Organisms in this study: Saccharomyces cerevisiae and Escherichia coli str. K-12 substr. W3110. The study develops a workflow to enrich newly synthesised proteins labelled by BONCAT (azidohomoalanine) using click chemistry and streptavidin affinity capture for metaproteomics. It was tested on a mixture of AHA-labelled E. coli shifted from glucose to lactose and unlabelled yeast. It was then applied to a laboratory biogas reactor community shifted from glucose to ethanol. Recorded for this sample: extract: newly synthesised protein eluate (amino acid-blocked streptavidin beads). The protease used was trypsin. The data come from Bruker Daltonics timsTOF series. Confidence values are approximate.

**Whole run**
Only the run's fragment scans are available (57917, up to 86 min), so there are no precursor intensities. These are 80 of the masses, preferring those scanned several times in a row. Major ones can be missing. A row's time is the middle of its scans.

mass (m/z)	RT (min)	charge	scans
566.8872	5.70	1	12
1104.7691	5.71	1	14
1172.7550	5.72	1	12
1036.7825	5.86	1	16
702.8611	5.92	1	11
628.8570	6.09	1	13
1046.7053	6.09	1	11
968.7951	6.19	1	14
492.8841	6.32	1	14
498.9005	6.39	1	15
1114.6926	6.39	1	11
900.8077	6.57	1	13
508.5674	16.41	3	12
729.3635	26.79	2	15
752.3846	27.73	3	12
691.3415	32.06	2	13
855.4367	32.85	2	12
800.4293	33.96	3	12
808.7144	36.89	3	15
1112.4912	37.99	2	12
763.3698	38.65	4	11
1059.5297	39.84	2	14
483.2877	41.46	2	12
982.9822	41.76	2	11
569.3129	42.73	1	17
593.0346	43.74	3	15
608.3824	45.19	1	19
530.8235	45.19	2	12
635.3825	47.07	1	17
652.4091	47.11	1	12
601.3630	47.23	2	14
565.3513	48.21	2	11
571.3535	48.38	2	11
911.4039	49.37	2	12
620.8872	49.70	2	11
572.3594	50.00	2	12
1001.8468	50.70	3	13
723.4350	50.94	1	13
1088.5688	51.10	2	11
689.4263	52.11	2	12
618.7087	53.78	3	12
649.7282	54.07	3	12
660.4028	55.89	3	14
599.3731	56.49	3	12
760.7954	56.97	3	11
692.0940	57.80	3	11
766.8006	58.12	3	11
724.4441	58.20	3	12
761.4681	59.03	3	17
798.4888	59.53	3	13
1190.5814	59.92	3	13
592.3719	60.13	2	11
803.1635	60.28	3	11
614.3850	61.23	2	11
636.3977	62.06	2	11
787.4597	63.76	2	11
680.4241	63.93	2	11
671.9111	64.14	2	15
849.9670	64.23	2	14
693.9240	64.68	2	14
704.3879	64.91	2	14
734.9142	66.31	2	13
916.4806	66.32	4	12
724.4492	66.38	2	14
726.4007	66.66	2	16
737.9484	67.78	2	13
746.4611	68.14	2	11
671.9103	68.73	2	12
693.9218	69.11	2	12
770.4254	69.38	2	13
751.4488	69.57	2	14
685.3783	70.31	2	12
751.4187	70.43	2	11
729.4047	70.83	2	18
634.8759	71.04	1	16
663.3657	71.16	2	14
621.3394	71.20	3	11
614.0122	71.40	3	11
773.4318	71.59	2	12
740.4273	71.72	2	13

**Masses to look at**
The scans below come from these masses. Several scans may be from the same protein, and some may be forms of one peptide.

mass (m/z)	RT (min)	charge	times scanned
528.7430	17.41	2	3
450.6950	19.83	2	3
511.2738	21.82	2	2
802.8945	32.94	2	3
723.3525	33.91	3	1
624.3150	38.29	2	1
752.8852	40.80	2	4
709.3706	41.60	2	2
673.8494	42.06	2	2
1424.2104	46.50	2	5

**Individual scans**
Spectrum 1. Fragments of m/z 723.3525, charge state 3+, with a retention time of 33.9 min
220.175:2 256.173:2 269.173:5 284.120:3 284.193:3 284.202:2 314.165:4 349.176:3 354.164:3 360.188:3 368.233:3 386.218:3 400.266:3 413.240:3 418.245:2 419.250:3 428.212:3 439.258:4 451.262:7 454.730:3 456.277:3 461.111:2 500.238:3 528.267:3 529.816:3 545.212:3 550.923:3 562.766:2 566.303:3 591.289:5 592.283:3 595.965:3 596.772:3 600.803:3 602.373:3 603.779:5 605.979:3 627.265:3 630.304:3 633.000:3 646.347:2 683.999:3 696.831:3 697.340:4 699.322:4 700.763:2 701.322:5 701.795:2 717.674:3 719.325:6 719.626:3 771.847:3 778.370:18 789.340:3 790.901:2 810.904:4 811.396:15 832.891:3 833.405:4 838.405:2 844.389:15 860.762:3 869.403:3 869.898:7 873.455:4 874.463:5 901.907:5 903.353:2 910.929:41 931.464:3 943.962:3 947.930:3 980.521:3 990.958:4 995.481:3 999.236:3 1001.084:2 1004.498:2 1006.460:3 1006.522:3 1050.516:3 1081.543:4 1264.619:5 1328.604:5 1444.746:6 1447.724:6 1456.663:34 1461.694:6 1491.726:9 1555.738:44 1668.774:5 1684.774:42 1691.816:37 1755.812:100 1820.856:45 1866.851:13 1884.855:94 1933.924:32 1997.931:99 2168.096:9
Peak annotations:
* 451.262 = y3 +YLR
* 418.245 = y6++ +LRD
* 591.289 = y9++ +C[+57.0215]GE
* 1328.604 = y10 +M[+15.9949]
* 1456.663 = y11 +Q
* 1555.738 = y12 +V
* 778.370 = y12++
* 1684.774 = y13 +E
* 1755.812 = y14 +A
* 1884.855 = y15 +E
* 1997.931 = y16 +L
* 284.193 = b3 +AVL
* 413.240 = b4 +E
* 1004.498 = y8-NH3
* 1491.726 = y12-CH4SO
* 1691.816 = y14-CH4SO
* 869.403 = y14-H2O++
* 869.898 = y14-NH3++
* 1820.856 = y15-CH4SO
* 1866.851 = y15-H2O
* 990.958 = y16-NH3++
* 717.674 = precursor-NH3+++
* 428.212 = int AEVQ
Peptide call: AVLEAEVQM[+15.9949]C[+57.0215]GELRDYLR
Est. probability: 0.99

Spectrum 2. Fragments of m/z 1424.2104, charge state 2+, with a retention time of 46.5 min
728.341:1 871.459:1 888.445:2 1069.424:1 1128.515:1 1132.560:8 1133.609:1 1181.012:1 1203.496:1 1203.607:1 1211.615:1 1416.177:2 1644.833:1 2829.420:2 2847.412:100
Peak annotations:
* 888.445 = y8
* 1132.560 = y10 +PF
* 1203.607 = y11 +A
* 871.459 = b8
* 1644.833 = b16
* 1211.615 = b11-H2O
* 2847.412 = precursor
Peptide call: VTVSLWQGETQVASGTAPFGGEIIDER
Est. probability: 0.60

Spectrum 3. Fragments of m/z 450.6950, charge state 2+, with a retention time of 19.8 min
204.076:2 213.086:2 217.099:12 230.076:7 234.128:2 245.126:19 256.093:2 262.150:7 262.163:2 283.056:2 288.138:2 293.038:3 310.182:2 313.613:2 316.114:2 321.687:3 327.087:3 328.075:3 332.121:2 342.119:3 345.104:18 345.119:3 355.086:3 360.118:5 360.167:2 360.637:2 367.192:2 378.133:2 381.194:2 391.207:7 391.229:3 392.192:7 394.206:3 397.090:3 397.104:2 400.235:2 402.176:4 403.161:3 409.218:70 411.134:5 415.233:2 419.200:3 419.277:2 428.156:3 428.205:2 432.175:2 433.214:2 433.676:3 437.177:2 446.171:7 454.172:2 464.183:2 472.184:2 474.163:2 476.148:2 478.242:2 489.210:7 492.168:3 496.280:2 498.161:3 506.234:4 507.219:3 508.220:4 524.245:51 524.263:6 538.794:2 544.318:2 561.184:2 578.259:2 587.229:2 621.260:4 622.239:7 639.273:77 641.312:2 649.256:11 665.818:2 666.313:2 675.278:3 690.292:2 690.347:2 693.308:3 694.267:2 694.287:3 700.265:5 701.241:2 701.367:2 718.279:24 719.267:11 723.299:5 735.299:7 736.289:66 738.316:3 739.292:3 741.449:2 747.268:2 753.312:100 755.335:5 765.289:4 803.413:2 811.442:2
Peak annotations:
* 262.150 = y2 +SR
* 409.218 = y3 +F
* 524.245 = y4 +D
* 639.273 = y5 +D
* 753.312 = y6 +N
* 492.168 = b4
* 245.126 = y2-NH3
* 391.207 = y3-H2O
* 392.192 = y3-NH3
* 506.234 = y4-H2O
* 507.219 = y4-NH3
* 621.260 = y5-H2O
* 622.239 = y5-NH3
* 735.299 = y6-H2O
* 736.289 = y6-NH3
* 360.118 = b3-NH3
* 474.163 = b4-H2O
* 230.076 = int ND
* 345.104 = int NDD
Peptide call: FNDDFSR
Est. probability: 0.99

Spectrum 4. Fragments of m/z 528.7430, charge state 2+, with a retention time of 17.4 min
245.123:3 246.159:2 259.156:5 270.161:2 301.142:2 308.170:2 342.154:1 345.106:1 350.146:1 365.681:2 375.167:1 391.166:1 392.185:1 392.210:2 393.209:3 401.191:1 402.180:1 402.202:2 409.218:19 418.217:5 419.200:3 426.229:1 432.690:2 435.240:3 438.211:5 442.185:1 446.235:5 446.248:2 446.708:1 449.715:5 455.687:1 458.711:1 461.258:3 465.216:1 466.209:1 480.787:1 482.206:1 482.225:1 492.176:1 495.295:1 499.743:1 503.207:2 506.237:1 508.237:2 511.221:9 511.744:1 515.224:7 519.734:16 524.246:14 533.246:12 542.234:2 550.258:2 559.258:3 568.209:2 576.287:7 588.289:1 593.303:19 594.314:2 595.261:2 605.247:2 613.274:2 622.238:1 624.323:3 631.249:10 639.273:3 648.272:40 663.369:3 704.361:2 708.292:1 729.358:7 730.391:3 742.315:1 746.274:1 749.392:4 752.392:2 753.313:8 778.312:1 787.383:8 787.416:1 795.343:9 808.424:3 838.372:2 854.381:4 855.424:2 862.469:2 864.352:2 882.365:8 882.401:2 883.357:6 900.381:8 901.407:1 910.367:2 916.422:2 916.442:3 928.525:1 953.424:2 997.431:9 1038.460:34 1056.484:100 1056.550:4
Compared with scan 3, this peptide measures about 156.10 Da heavier. Shared peaks include scan 3's y3, y4, y5 and y6. Moved by the same mass: that scan's b4 to 648.272 (b5 here).
Peak annotations:
* 409.218 = y3 +FSR
* 524.246 = y4 +D
* 639.273 = y5 +D
* 753.313 = y6 +N
* 900.381 = y7 +F
* 418.217 = b3 +RFN
* 533.246 = b4 +D
* 648.272 = b5 +D
* 795.343 = b6 +F
* 882.365 = b7 +S
* 245.123 = y2-NH3
* 506.237 = y4-H2O
* 622.238 = y5-NH3
* 883.357 = y7-NH3
* 442.185 = y7-NH3++
* 401.191 = b3-NH3
* 631.249 = b5-NH3
* 778.312 = b6-NH3
* 864.352 = b7-H2O
* 432.690 = b7-H2O++
* 854.381 = a7
* 519.734 = precursor-H2O++
* 1056.484 = precursor
* 345.106 = int NDD
Peptide call: RFNDDFSR
Est. probability: 0.99

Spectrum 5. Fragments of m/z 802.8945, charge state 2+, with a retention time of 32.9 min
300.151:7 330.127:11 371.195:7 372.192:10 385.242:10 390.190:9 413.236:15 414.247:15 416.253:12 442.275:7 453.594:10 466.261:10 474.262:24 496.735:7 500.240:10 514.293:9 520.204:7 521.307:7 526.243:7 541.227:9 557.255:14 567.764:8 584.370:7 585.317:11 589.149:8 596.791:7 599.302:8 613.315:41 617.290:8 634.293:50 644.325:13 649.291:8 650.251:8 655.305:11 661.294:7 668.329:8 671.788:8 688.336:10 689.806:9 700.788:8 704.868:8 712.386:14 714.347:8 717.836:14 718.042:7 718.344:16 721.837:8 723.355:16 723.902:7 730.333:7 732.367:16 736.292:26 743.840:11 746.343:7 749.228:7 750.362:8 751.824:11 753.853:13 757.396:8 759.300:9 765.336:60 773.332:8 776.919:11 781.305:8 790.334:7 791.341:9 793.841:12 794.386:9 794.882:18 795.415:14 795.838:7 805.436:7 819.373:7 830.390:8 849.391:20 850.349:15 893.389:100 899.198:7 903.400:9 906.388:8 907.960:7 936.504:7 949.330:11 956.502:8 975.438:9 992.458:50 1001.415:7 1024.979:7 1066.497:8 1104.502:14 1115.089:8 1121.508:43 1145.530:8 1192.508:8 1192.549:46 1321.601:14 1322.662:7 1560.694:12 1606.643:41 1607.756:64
Relative to scan 1, the neutral mass is about 563.26 Da lighter. Recurring here: that scan's b4. Shifted by that mass, divided by the ion's charge: scan 1's y10 to 765.336 (y6 here), y11 to 893.389 (y7 here), y12 to 992.458 (y8 here), y12++ to 496.735 (y8++ here), y13 to 1121.508 (y9 here).
Peak annotations:
* 474.262 = y4
* 634.293 = y5 +C[+57.0215]
* 765.336 = y6 +M
* 893.389 = y7 +Q
* 992.458 = y8 +V
* 496.735 = y8++
* 1121.508 = y9 +E
* 1192.549 = y10 +A
* 1321.601 = y11 +E
* 661.294 = y11++
* 717.836 = y12++ +L
* 413.236 = b4
* 613.315 = b6 +AE
* 712.386 = b7 +V
* 975.438 = y8-NH3
* 466.261 = b5-H2O
* 385.242 = a4
* 585.317 = a6
* 794.386 = precursor-NH3++
* 300.151 = int AEV
* 330.127 = int EAE
* 718.344 = y12++ 13C
Peptide call: AVLEAEVQMC[+57.0215]GELR
Est. probability: 0.99

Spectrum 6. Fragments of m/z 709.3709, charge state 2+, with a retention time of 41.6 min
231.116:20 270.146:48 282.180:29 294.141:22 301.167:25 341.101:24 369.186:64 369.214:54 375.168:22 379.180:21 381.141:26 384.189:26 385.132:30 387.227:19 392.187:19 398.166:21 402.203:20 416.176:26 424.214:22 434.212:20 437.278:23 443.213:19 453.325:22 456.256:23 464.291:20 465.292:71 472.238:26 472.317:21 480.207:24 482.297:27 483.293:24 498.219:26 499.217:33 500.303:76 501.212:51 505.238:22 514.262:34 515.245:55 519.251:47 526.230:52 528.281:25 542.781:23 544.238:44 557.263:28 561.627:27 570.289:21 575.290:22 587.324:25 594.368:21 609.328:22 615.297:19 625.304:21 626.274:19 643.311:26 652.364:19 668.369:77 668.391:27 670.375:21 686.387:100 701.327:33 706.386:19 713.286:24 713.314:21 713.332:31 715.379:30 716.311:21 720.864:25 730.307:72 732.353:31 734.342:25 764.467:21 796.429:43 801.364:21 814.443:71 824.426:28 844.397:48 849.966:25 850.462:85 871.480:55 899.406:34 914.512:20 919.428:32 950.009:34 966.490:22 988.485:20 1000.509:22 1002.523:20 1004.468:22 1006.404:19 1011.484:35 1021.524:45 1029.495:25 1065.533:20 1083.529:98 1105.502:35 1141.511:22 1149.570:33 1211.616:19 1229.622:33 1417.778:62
Peak annotations:
* 732.353 = y7
* 387.227 = b4
* 500.303 = b5 +L
* 686.387 = b6 +W
* 814.443 = b7 +Q
* 871.480 = b8 +G
* 1000.509 = b9 +E
* 1229.622 = b11 +TQ
* 282.180 = b3-H2O
* 369.214 = b4-H2O
* 482.297 = b5-H2O
* 668.369 = b6-H2O
* 796.429 = b7-H2O
* 1083.529 = b10-H2O
* 1211.616 = b11-H2O
* 472.317 = a5
* 416.176 = int QGET
* 501.212 = int WQGE
Peptide call: VTVSLWQGETQVA
Est. probability: 0.99

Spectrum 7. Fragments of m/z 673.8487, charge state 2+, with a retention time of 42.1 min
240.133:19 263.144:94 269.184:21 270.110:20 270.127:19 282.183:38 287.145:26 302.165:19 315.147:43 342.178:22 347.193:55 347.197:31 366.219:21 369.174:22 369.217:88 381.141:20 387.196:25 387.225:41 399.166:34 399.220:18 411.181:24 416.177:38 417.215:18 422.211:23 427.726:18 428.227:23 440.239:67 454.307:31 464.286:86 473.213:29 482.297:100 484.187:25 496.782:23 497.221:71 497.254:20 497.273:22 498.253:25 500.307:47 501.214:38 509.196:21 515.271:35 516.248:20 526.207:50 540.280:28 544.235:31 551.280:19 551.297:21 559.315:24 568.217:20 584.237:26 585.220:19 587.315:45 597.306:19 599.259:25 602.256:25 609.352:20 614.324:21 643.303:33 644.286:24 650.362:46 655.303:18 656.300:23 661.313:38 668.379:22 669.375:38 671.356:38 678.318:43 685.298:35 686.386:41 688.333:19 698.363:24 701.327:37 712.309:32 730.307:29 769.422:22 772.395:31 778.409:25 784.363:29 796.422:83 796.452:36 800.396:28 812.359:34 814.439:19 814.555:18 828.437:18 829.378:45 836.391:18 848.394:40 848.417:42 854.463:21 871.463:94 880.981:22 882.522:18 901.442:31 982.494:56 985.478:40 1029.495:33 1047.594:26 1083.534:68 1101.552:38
Relative to scan 6, this peptide measures about 71.04 Da lighter. The peaks in common include that scan's b4, b5, b6, b7 and b8. Shifted by that mass: scan 6's y7 to 661.313 (y6 here).
Peak annotations:
* 347.193 = y3 +TQV
* 661.313 = y6 +QGE
* 387.225 = b4
* 500.307 = b5 +L
* 686.386 = b6 +W
* 814.439 = b7 +Q
* 871.463 = b8 +G
* 1101.552 = b10 +ET
* 643.303 = y6-H2O
* 644.286 = y6-NH3
* 829.378 = y7-H2O
* 1029.495 = y9-H2O
* 282.183 = b3-H2O
* 369.217 = b4-H2O
* 482.297 = b5-H2O
* 668.379 = b6-H2O
* 796.422 = b7-H2O
* 982.494 = b9-H2O
* 1083.534 = b10-H2O
* 416.177 = int QGET
* 428.227 = int LWQ
Peptide call: VTVSLWQGETQV
Est. probability: 0.99

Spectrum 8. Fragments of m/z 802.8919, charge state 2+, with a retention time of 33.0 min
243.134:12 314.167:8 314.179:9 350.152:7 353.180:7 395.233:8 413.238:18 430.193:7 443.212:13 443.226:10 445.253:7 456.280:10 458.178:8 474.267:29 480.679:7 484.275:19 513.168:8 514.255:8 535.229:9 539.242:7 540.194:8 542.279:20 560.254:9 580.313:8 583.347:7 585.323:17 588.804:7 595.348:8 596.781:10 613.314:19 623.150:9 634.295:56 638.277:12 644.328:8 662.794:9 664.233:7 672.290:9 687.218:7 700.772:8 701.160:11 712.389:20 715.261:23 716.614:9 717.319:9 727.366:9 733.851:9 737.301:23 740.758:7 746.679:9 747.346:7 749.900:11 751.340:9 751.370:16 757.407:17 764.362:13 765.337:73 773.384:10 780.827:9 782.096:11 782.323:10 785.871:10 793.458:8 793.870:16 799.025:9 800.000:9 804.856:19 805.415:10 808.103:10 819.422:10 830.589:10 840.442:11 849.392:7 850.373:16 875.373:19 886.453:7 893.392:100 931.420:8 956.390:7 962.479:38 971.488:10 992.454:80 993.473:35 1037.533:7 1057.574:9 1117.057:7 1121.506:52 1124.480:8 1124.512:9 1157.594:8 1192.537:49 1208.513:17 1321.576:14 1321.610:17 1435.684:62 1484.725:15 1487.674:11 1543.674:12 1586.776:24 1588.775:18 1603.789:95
Same precursor as scan 5 and at about the same time. Recurring here: scan 5's y4, y5, y6, y7, y8, y9, y10 and y11.
Peak annotations:
* 474.267 = y4
* 634.295 = y5 +C[+57.0215]
* 765.337 = y6 +M
* 893.392 = y7 +Q
* 992.454 = y8 +V
* 1121.506 = y9 +E
* 1192.537 = y10 +A
* 596.781 = y10++
* 1321.576 = y11 +E
* 413.238 = b4
* 484.275 = b5 +A
* 613.314 = b6 +E
* 712.389 = b7 +V
* 840.442 = b8 +Q
* 971.488 = b9 +M
* 875.373 = y7-H2O
* 395.233 = b4-H2O
* 456.280 = a5
* 585.323 = a6
* 314.167 = int LEA
* 443.212 = int LEAE
Peptide call: AVLEAEVQMC[+57.0215]GELR
Est. probability: 0.99

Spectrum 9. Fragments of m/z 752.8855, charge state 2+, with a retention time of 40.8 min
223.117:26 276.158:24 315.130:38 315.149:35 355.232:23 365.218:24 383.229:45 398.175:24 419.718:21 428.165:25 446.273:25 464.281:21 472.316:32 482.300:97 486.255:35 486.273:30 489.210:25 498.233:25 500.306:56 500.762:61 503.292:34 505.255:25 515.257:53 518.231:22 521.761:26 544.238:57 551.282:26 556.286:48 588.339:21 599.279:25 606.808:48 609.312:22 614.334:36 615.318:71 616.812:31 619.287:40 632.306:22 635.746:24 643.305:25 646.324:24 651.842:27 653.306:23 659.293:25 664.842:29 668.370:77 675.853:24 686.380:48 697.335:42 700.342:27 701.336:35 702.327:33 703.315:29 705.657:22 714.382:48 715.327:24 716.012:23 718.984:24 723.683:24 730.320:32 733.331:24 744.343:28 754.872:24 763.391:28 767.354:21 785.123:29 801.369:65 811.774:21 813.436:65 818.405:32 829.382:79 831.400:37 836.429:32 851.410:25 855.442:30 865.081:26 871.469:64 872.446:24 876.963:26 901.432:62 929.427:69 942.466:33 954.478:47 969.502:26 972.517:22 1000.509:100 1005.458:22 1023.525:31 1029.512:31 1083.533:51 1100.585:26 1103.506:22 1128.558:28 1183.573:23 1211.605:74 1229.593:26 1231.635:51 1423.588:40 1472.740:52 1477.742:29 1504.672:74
Relative to scan 6, the neutral mass is about 87.03 Da heavier. Shared peaks include scan 6's b5, b6, b8 and b9.
Peak annotations:
* 276.158 = y3 +VAS
* 505.255 = y5 +TQ
* 1005.458 = y9
* 500.306 = b5
* 686.380 = b6 +W
* 871.469 = b8 +QG
* 1000.509 = b9 +E
* 1229.593 = b11 +TQ
* 801.369 = y8-H2O
* 482.300 = b5-H2O
* 668.370 = b6-H2O
* 1083.533 = b10-H2O
* 1211.605 = b11-H2O
* 972.517 = a9
* 315.130 = int QGE
* 486.273 = int VSLW
* 515.257 = int SLWQ
Peptide call: VTVSLWQGETQVAS
Est. probability: 0.65

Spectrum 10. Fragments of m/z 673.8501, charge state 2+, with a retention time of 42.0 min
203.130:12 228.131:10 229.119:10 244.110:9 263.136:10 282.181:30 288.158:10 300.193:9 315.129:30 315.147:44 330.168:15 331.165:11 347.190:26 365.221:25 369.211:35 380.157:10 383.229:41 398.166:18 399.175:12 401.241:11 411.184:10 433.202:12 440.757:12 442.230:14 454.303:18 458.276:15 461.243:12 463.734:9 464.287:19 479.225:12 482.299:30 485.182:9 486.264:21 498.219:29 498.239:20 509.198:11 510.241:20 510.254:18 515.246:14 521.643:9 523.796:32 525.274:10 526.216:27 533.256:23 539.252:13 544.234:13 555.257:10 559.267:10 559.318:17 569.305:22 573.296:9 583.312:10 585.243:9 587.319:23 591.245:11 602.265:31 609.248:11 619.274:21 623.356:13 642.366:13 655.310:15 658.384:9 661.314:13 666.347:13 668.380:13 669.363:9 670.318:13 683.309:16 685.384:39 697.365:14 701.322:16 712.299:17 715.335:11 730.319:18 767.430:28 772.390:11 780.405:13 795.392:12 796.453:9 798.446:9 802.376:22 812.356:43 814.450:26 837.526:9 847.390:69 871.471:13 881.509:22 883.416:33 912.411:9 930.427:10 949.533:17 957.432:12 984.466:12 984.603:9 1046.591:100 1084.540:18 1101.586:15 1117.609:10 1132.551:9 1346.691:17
Same precursor as scan 7 and at about the same time. The peaks in common include scan 7's b7, b8, y3 and y6.
Peak annotations:
* 347.190 = y3 +TQV
* 533.256 = y5 +GE
* 661.314 = y6 +Q
* 847.390 = y7 +W
* 300.193 = b3 +VTV
* 814.450 = b7
* 871.471 = b8 +G
* 229.119 = y2-NH3
* 330.168 = y3-NH3
* 515.246 = y5-H2O
* 282.181 = b3-H2O
* 369.211 = b4-H2O
* 482.299 = b5-H2O
* 668.380 = b6-H2O
* 1084.540 = b10-NH3
* 1346.691 = precursor
Peptide call: VTVSLWQGETQV
Est. probability: 0.99

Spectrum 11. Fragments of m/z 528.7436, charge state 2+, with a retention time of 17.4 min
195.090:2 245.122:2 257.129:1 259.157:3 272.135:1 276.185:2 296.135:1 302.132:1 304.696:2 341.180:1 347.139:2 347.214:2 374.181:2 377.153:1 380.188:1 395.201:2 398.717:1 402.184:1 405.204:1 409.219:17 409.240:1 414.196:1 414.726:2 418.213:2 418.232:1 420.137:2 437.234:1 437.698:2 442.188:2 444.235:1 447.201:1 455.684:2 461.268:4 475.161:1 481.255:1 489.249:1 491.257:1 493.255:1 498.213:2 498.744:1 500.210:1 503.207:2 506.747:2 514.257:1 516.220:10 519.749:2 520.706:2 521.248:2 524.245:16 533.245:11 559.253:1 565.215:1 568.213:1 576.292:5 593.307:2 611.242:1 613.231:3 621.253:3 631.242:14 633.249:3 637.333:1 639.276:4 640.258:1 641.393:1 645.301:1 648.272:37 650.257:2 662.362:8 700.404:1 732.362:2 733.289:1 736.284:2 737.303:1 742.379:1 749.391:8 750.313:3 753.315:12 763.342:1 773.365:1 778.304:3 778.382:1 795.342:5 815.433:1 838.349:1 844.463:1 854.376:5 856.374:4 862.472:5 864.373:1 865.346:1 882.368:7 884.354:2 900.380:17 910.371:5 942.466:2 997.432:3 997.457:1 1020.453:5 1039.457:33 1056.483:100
Same precursor as scan 4 and at about the same time. Recurring here: that scan's b5, b6, b7, y3, y4, y5, y6 and y7.
Peak annotations:
* 409.219 = y3 +FSR
* 524.245 = y4 +D
* 639.276 = y5 +D
* 753.315 = y6 +N
* 900.380 = y7 +F
* 418.213 = b3 +RFN
* 533.245 = b4 +D
* 648.272 = b5 +D
* 795.342 = b6 +F
* 882.368 = b7 +S
* 245.122 = y2-NH3
* 736.284 = y6-NH3
* 442.188 = y7-NH3++
* 516.220 = b4-NH3
* 631.242 = b5-NH3
* 778.304 = b6-NH3
* 864.373 = b7-H2O
* 865.346 = b7-NH3
* 276.185 = a2
* 854.376 = a7
* 1056.483 = precursor
Peptide call: RFNDDFSR
Est. probability: 0.99

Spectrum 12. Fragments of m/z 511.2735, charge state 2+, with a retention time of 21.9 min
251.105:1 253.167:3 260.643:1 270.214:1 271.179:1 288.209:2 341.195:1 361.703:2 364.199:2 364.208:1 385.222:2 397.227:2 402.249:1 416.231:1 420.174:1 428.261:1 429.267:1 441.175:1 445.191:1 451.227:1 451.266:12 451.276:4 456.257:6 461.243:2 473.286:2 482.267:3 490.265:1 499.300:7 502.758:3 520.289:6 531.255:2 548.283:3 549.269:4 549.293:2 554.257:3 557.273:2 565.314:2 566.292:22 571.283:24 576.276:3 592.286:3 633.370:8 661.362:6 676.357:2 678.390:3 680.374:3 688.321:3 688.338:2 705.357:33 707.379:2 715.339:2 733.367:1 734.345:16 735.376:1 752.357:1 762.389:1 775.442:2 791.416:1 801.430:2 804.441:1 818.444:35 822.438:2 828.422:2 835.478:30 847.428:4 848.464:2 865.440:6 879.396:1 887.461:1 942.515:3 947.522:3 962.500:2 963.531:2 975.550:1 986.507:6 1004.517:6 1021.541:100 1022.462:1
Peak annotations:
* 451.266 = y3 +YLR
* 566.292 = y4 +D
* 361.703 = y5++ +R
* 835.478 = y6 +L
* 456.257 = b4
* 571.283 = b5 +D
* 734.345 = b6 +Y
* 847.428 = b7 +L
* 271.179 = y2-NH3
* 548.283 = y4-H2O
* 549.269 = y4-NH3
* 818.444 = y6-NH3
* 554.257 = b5-NH3
* 428.261 = a4
* 502.758 = precursor-NH3++
* 1021.541 = precursor
* 385.222 = int LRD
Peptide call: GELRDYLR
Est. probability: 0.99

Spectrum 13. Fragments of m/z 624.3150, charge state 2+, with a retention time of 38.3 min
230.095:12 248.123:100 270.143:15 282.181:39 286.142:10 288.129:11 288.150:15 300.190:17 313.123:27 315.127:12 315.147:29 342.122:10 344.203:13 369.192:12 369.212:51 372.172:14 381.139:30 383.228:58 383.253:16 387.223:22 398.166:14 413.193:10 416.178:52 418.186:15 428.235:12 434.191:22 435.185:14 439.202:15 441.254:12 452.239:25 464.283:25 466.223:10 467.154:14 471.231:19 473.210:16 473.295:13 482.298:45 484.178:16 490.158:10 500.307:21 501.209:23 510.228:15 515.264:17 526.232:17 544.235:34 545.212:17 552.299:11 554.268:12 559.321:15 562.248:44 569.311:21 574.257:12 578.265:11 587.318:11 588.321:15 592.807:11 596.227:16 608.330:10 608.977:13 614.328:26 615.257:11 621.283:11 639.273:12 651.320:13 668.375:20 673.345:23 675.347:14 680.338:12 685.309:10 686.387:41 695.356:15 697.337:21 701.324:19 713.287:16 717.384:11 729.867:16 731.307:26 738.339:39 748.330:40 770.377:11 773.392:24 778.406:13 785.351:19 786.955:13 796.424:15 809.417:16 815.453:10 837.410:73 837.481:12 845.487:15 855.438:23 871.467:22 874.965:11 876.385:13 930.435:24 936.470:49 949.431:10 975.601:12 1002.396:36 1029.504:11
Compared with scan 7, this peptide measures about 99.07 Da lighter. Recurring here: scan 7's b4, b5, b6 and b8. Shifted by that mass: scan 7's y3 to 248.123 (y2 here), y6 to 562.248 (y5 here).
Peak annotations:
* 248.123 = y2 +TQ
* 434.191 = y4 +GE
* 562.248 = y5 +Q
* 748.330 = y6 +W
* 300.190 = b3 +VTV
* 387.223 = b4 +S
* 500.307 = b5 +L
* 686.387 = b6 +W
* 871.467 = b8 +QG
* 416.178 = y4-H2O
* 544.235 = y5-H2O
* 545.212 = y5-NH3
* 731.307 = y6-NH3
* 930.435 = y8-H2O
* 1029.504 = y9-H2O
* 282.181 = b3-H2O
* 369.212 = b4-H2O
* 482.298 = b5-H2O
* 668.375 = b6-H2O
* 315.127 = int QGE
* 501.209 = int WQGE
* 515.264 = int SLWQ
Peptide call: VTVSLWQGETQ
Est. probability: 0.99

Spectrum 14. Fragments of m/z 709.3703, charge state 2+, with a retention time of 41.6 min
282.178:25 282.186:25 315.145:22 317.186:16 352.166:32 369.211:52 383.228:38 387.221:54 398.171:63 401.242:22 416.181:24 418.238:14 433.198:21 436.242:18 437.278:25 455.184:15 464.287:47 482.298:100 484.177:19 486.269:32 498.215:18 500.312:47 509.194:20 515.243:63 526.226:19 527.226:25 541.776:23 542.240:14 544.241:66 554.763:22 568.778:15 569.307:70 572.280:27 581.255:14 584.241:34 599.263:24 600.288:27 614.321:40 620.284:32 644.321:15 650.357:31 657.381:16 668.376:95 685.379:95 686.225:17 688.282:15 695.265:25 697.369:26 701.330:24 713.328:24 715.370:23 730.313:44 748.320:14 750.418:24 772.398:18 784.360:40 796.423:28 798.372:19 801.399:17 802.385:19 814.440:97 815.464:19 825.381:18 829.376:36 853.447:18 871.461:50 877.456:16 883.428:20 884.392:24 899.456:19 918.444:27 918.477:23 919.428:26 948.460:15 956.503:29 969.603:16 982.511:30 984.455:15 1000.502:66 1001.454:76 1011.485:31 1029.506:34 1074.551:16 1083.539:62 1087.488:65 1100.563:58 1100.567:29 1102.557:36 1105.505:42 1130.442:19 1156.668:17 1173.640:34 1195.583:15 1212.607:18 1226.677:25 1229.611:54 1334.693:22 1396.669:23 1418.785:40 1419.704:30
The same precursor as scan 6 and at about the same time. Shared peaks include scan 6's b4, b5, b7, b8, b9 and b11.
Peak annotations:
* 387.221 = b4
* 500.312 = b5 +L
* 814.440 = b7 +WQ
* 871.461 = b8 +G
* 1000.502 = b9 +E
* 1229.611 = b11 +TQ
* 282.178 = b3-H2O
* 369.211 = b4-H2O
* 482.298 = b5-H2O
* 668.376 = b6-H2O
* 796.423 = b7-H2O
* 853.447 = b8-H2O
* 1083.539 = b10-H2O
* 486.269 = int VSLW
Peptide call: VTVSLWQGETQVA
Est. probability: 0.99

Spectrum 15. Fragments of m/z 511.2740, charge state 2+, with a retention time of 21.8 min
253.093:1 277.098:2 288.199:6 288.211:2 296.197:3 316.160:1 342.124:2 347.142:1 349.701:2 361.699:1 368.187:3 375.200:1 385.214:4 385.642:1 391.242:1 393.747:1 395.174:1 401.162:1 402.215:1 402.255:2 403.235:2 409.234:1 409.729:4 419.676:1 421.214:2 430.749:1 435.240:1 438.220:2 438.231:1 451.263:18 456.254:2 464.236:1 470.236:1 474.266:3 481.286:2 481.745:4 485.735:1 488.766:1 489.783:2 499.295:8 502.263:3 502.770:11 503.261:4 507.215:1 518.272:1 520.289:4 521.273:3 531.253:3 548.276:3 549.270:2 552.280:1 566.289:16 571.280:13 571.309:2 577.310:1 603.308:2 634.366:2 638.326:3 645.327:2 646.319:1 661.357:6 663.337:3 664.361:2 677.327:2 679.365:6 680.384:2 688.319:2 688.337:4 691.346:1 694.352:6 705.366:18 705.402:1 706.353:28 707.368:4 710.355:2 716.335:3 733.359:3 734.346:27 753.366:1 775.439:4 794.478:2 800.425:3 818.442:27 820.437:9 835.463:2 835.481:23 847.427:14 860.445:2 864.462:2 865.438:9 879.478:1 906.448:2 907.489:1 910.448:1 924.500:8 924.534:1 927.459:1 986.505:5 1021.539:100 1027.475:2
Same precursor as scan 12 and at about the same time. Recurring here: scan 12's b4, b5, b6, b7, y3, y4, y5++ and y6.
Peak annotations:
* 288.199 = y2 +LR
* 451.263 = y3 +Y
* 566.289 = y4 +D
* 361.699 = y5++ +R
* 835.481 = y6 +L
* 456.254 = b4
* 571.280 = b5 +D
* 734.346 = b6 +Y
* 847.427 = b7 +L
* 548.276 = y4-H2O
* 549.270 = y4-NH3
* 705.366 = y5-NH3
* 818.442 = y6-NH3
* 409.234 = y6-H2O++
* 409.729 = y6-NH3++
* 716.335 = b6-H2O
* 502.263 = precursor-H2O++
* 1021.539 = precursor
* 385.214 = int LRD
Peptide call: GELRDYLR
Est. probability: 0.99

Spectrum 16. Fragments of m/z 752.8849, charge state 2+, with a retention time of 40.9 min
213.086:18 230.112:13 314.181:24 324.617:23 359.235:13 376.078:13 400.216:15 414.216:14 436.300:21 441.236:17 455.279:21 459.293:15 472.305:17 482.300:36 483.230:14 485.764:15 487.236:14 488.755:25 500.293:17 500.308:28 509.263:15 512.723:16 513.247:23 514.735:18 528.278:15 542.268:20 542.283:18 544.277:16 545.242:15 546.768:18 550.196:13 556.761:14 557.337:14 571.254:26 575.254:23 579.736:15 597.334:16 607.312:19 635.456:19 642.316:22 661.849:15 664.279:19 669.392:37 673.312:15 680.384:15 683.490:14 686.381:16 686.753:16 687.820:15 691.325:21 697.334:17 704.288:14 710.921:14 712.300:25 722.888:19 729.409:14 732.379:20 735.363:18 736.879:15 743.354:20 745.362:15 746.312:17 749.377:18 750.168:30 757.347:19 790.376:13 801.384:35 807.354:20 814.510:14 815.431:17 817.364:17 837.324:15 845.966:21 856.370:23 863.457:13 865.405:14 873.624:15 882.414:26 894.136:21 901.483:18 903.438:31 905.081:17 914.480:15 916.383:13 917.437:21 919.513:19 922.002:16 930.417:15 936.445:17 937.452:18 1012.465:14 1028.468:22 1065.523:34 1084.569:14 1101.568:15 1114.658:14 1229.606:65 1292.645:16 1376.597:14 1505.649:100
Against scan 6, this peptide measures about 87.03 Da heavier. Shared peaks include scan 6's b5, b6 and b11.
Peak annotations:
* 691.325 = y7
* 500.308 = b5
* 686.381 = b6 +W
* 1101.568 = b10
* 1229.606 = b11 +Q
* 673.312 = y7-H2O
* 801.384 = y8-H2O
* 482.300 = b5-H2O
Peptide call: VTVSLWQGETQVAS
Est. probability: 0.70

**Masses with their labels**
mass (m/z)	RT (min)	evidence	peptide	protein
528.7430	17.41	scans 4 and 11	RFNDDFSR	lacZ
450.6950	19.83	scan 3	FNDDFSR	lacZ
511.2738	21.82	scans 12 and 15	GELRDYLR	lacZ
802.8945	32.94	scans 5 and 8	AVLEAEVQMC[+57.0215]GELR	lacZ
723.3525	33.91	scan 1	AVLEAEVQM[+15.9949]C[+57.0215]GELRDYLR	lacZ
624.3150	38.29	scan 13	VTVSLWQGETQ	lacZ
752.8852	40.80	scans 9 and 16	VTVSLWQGETQVAS (uncertain)	lacZ, if the peptide is right
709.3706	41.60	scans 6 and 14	VTVSLWQGETQVA	lacZ
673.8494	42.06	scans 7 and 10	VTVSLWQGETQV	lacZ
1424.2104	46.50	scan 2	VTVSLWQGETQVASGTAPFGGEIIDER (uncertain)	lacZ, if the peptide is right

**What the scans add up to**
- Scans 1, 3, 4, 5, 6, 7, 8, 10, 11, 12, 13, 14 and 15: 8 peptides of Beta-galactosidase (lacZ, P00722). These scans cover residues 231-269 of its 1024 residues. Scans 2, 9 and 16 may belong here too.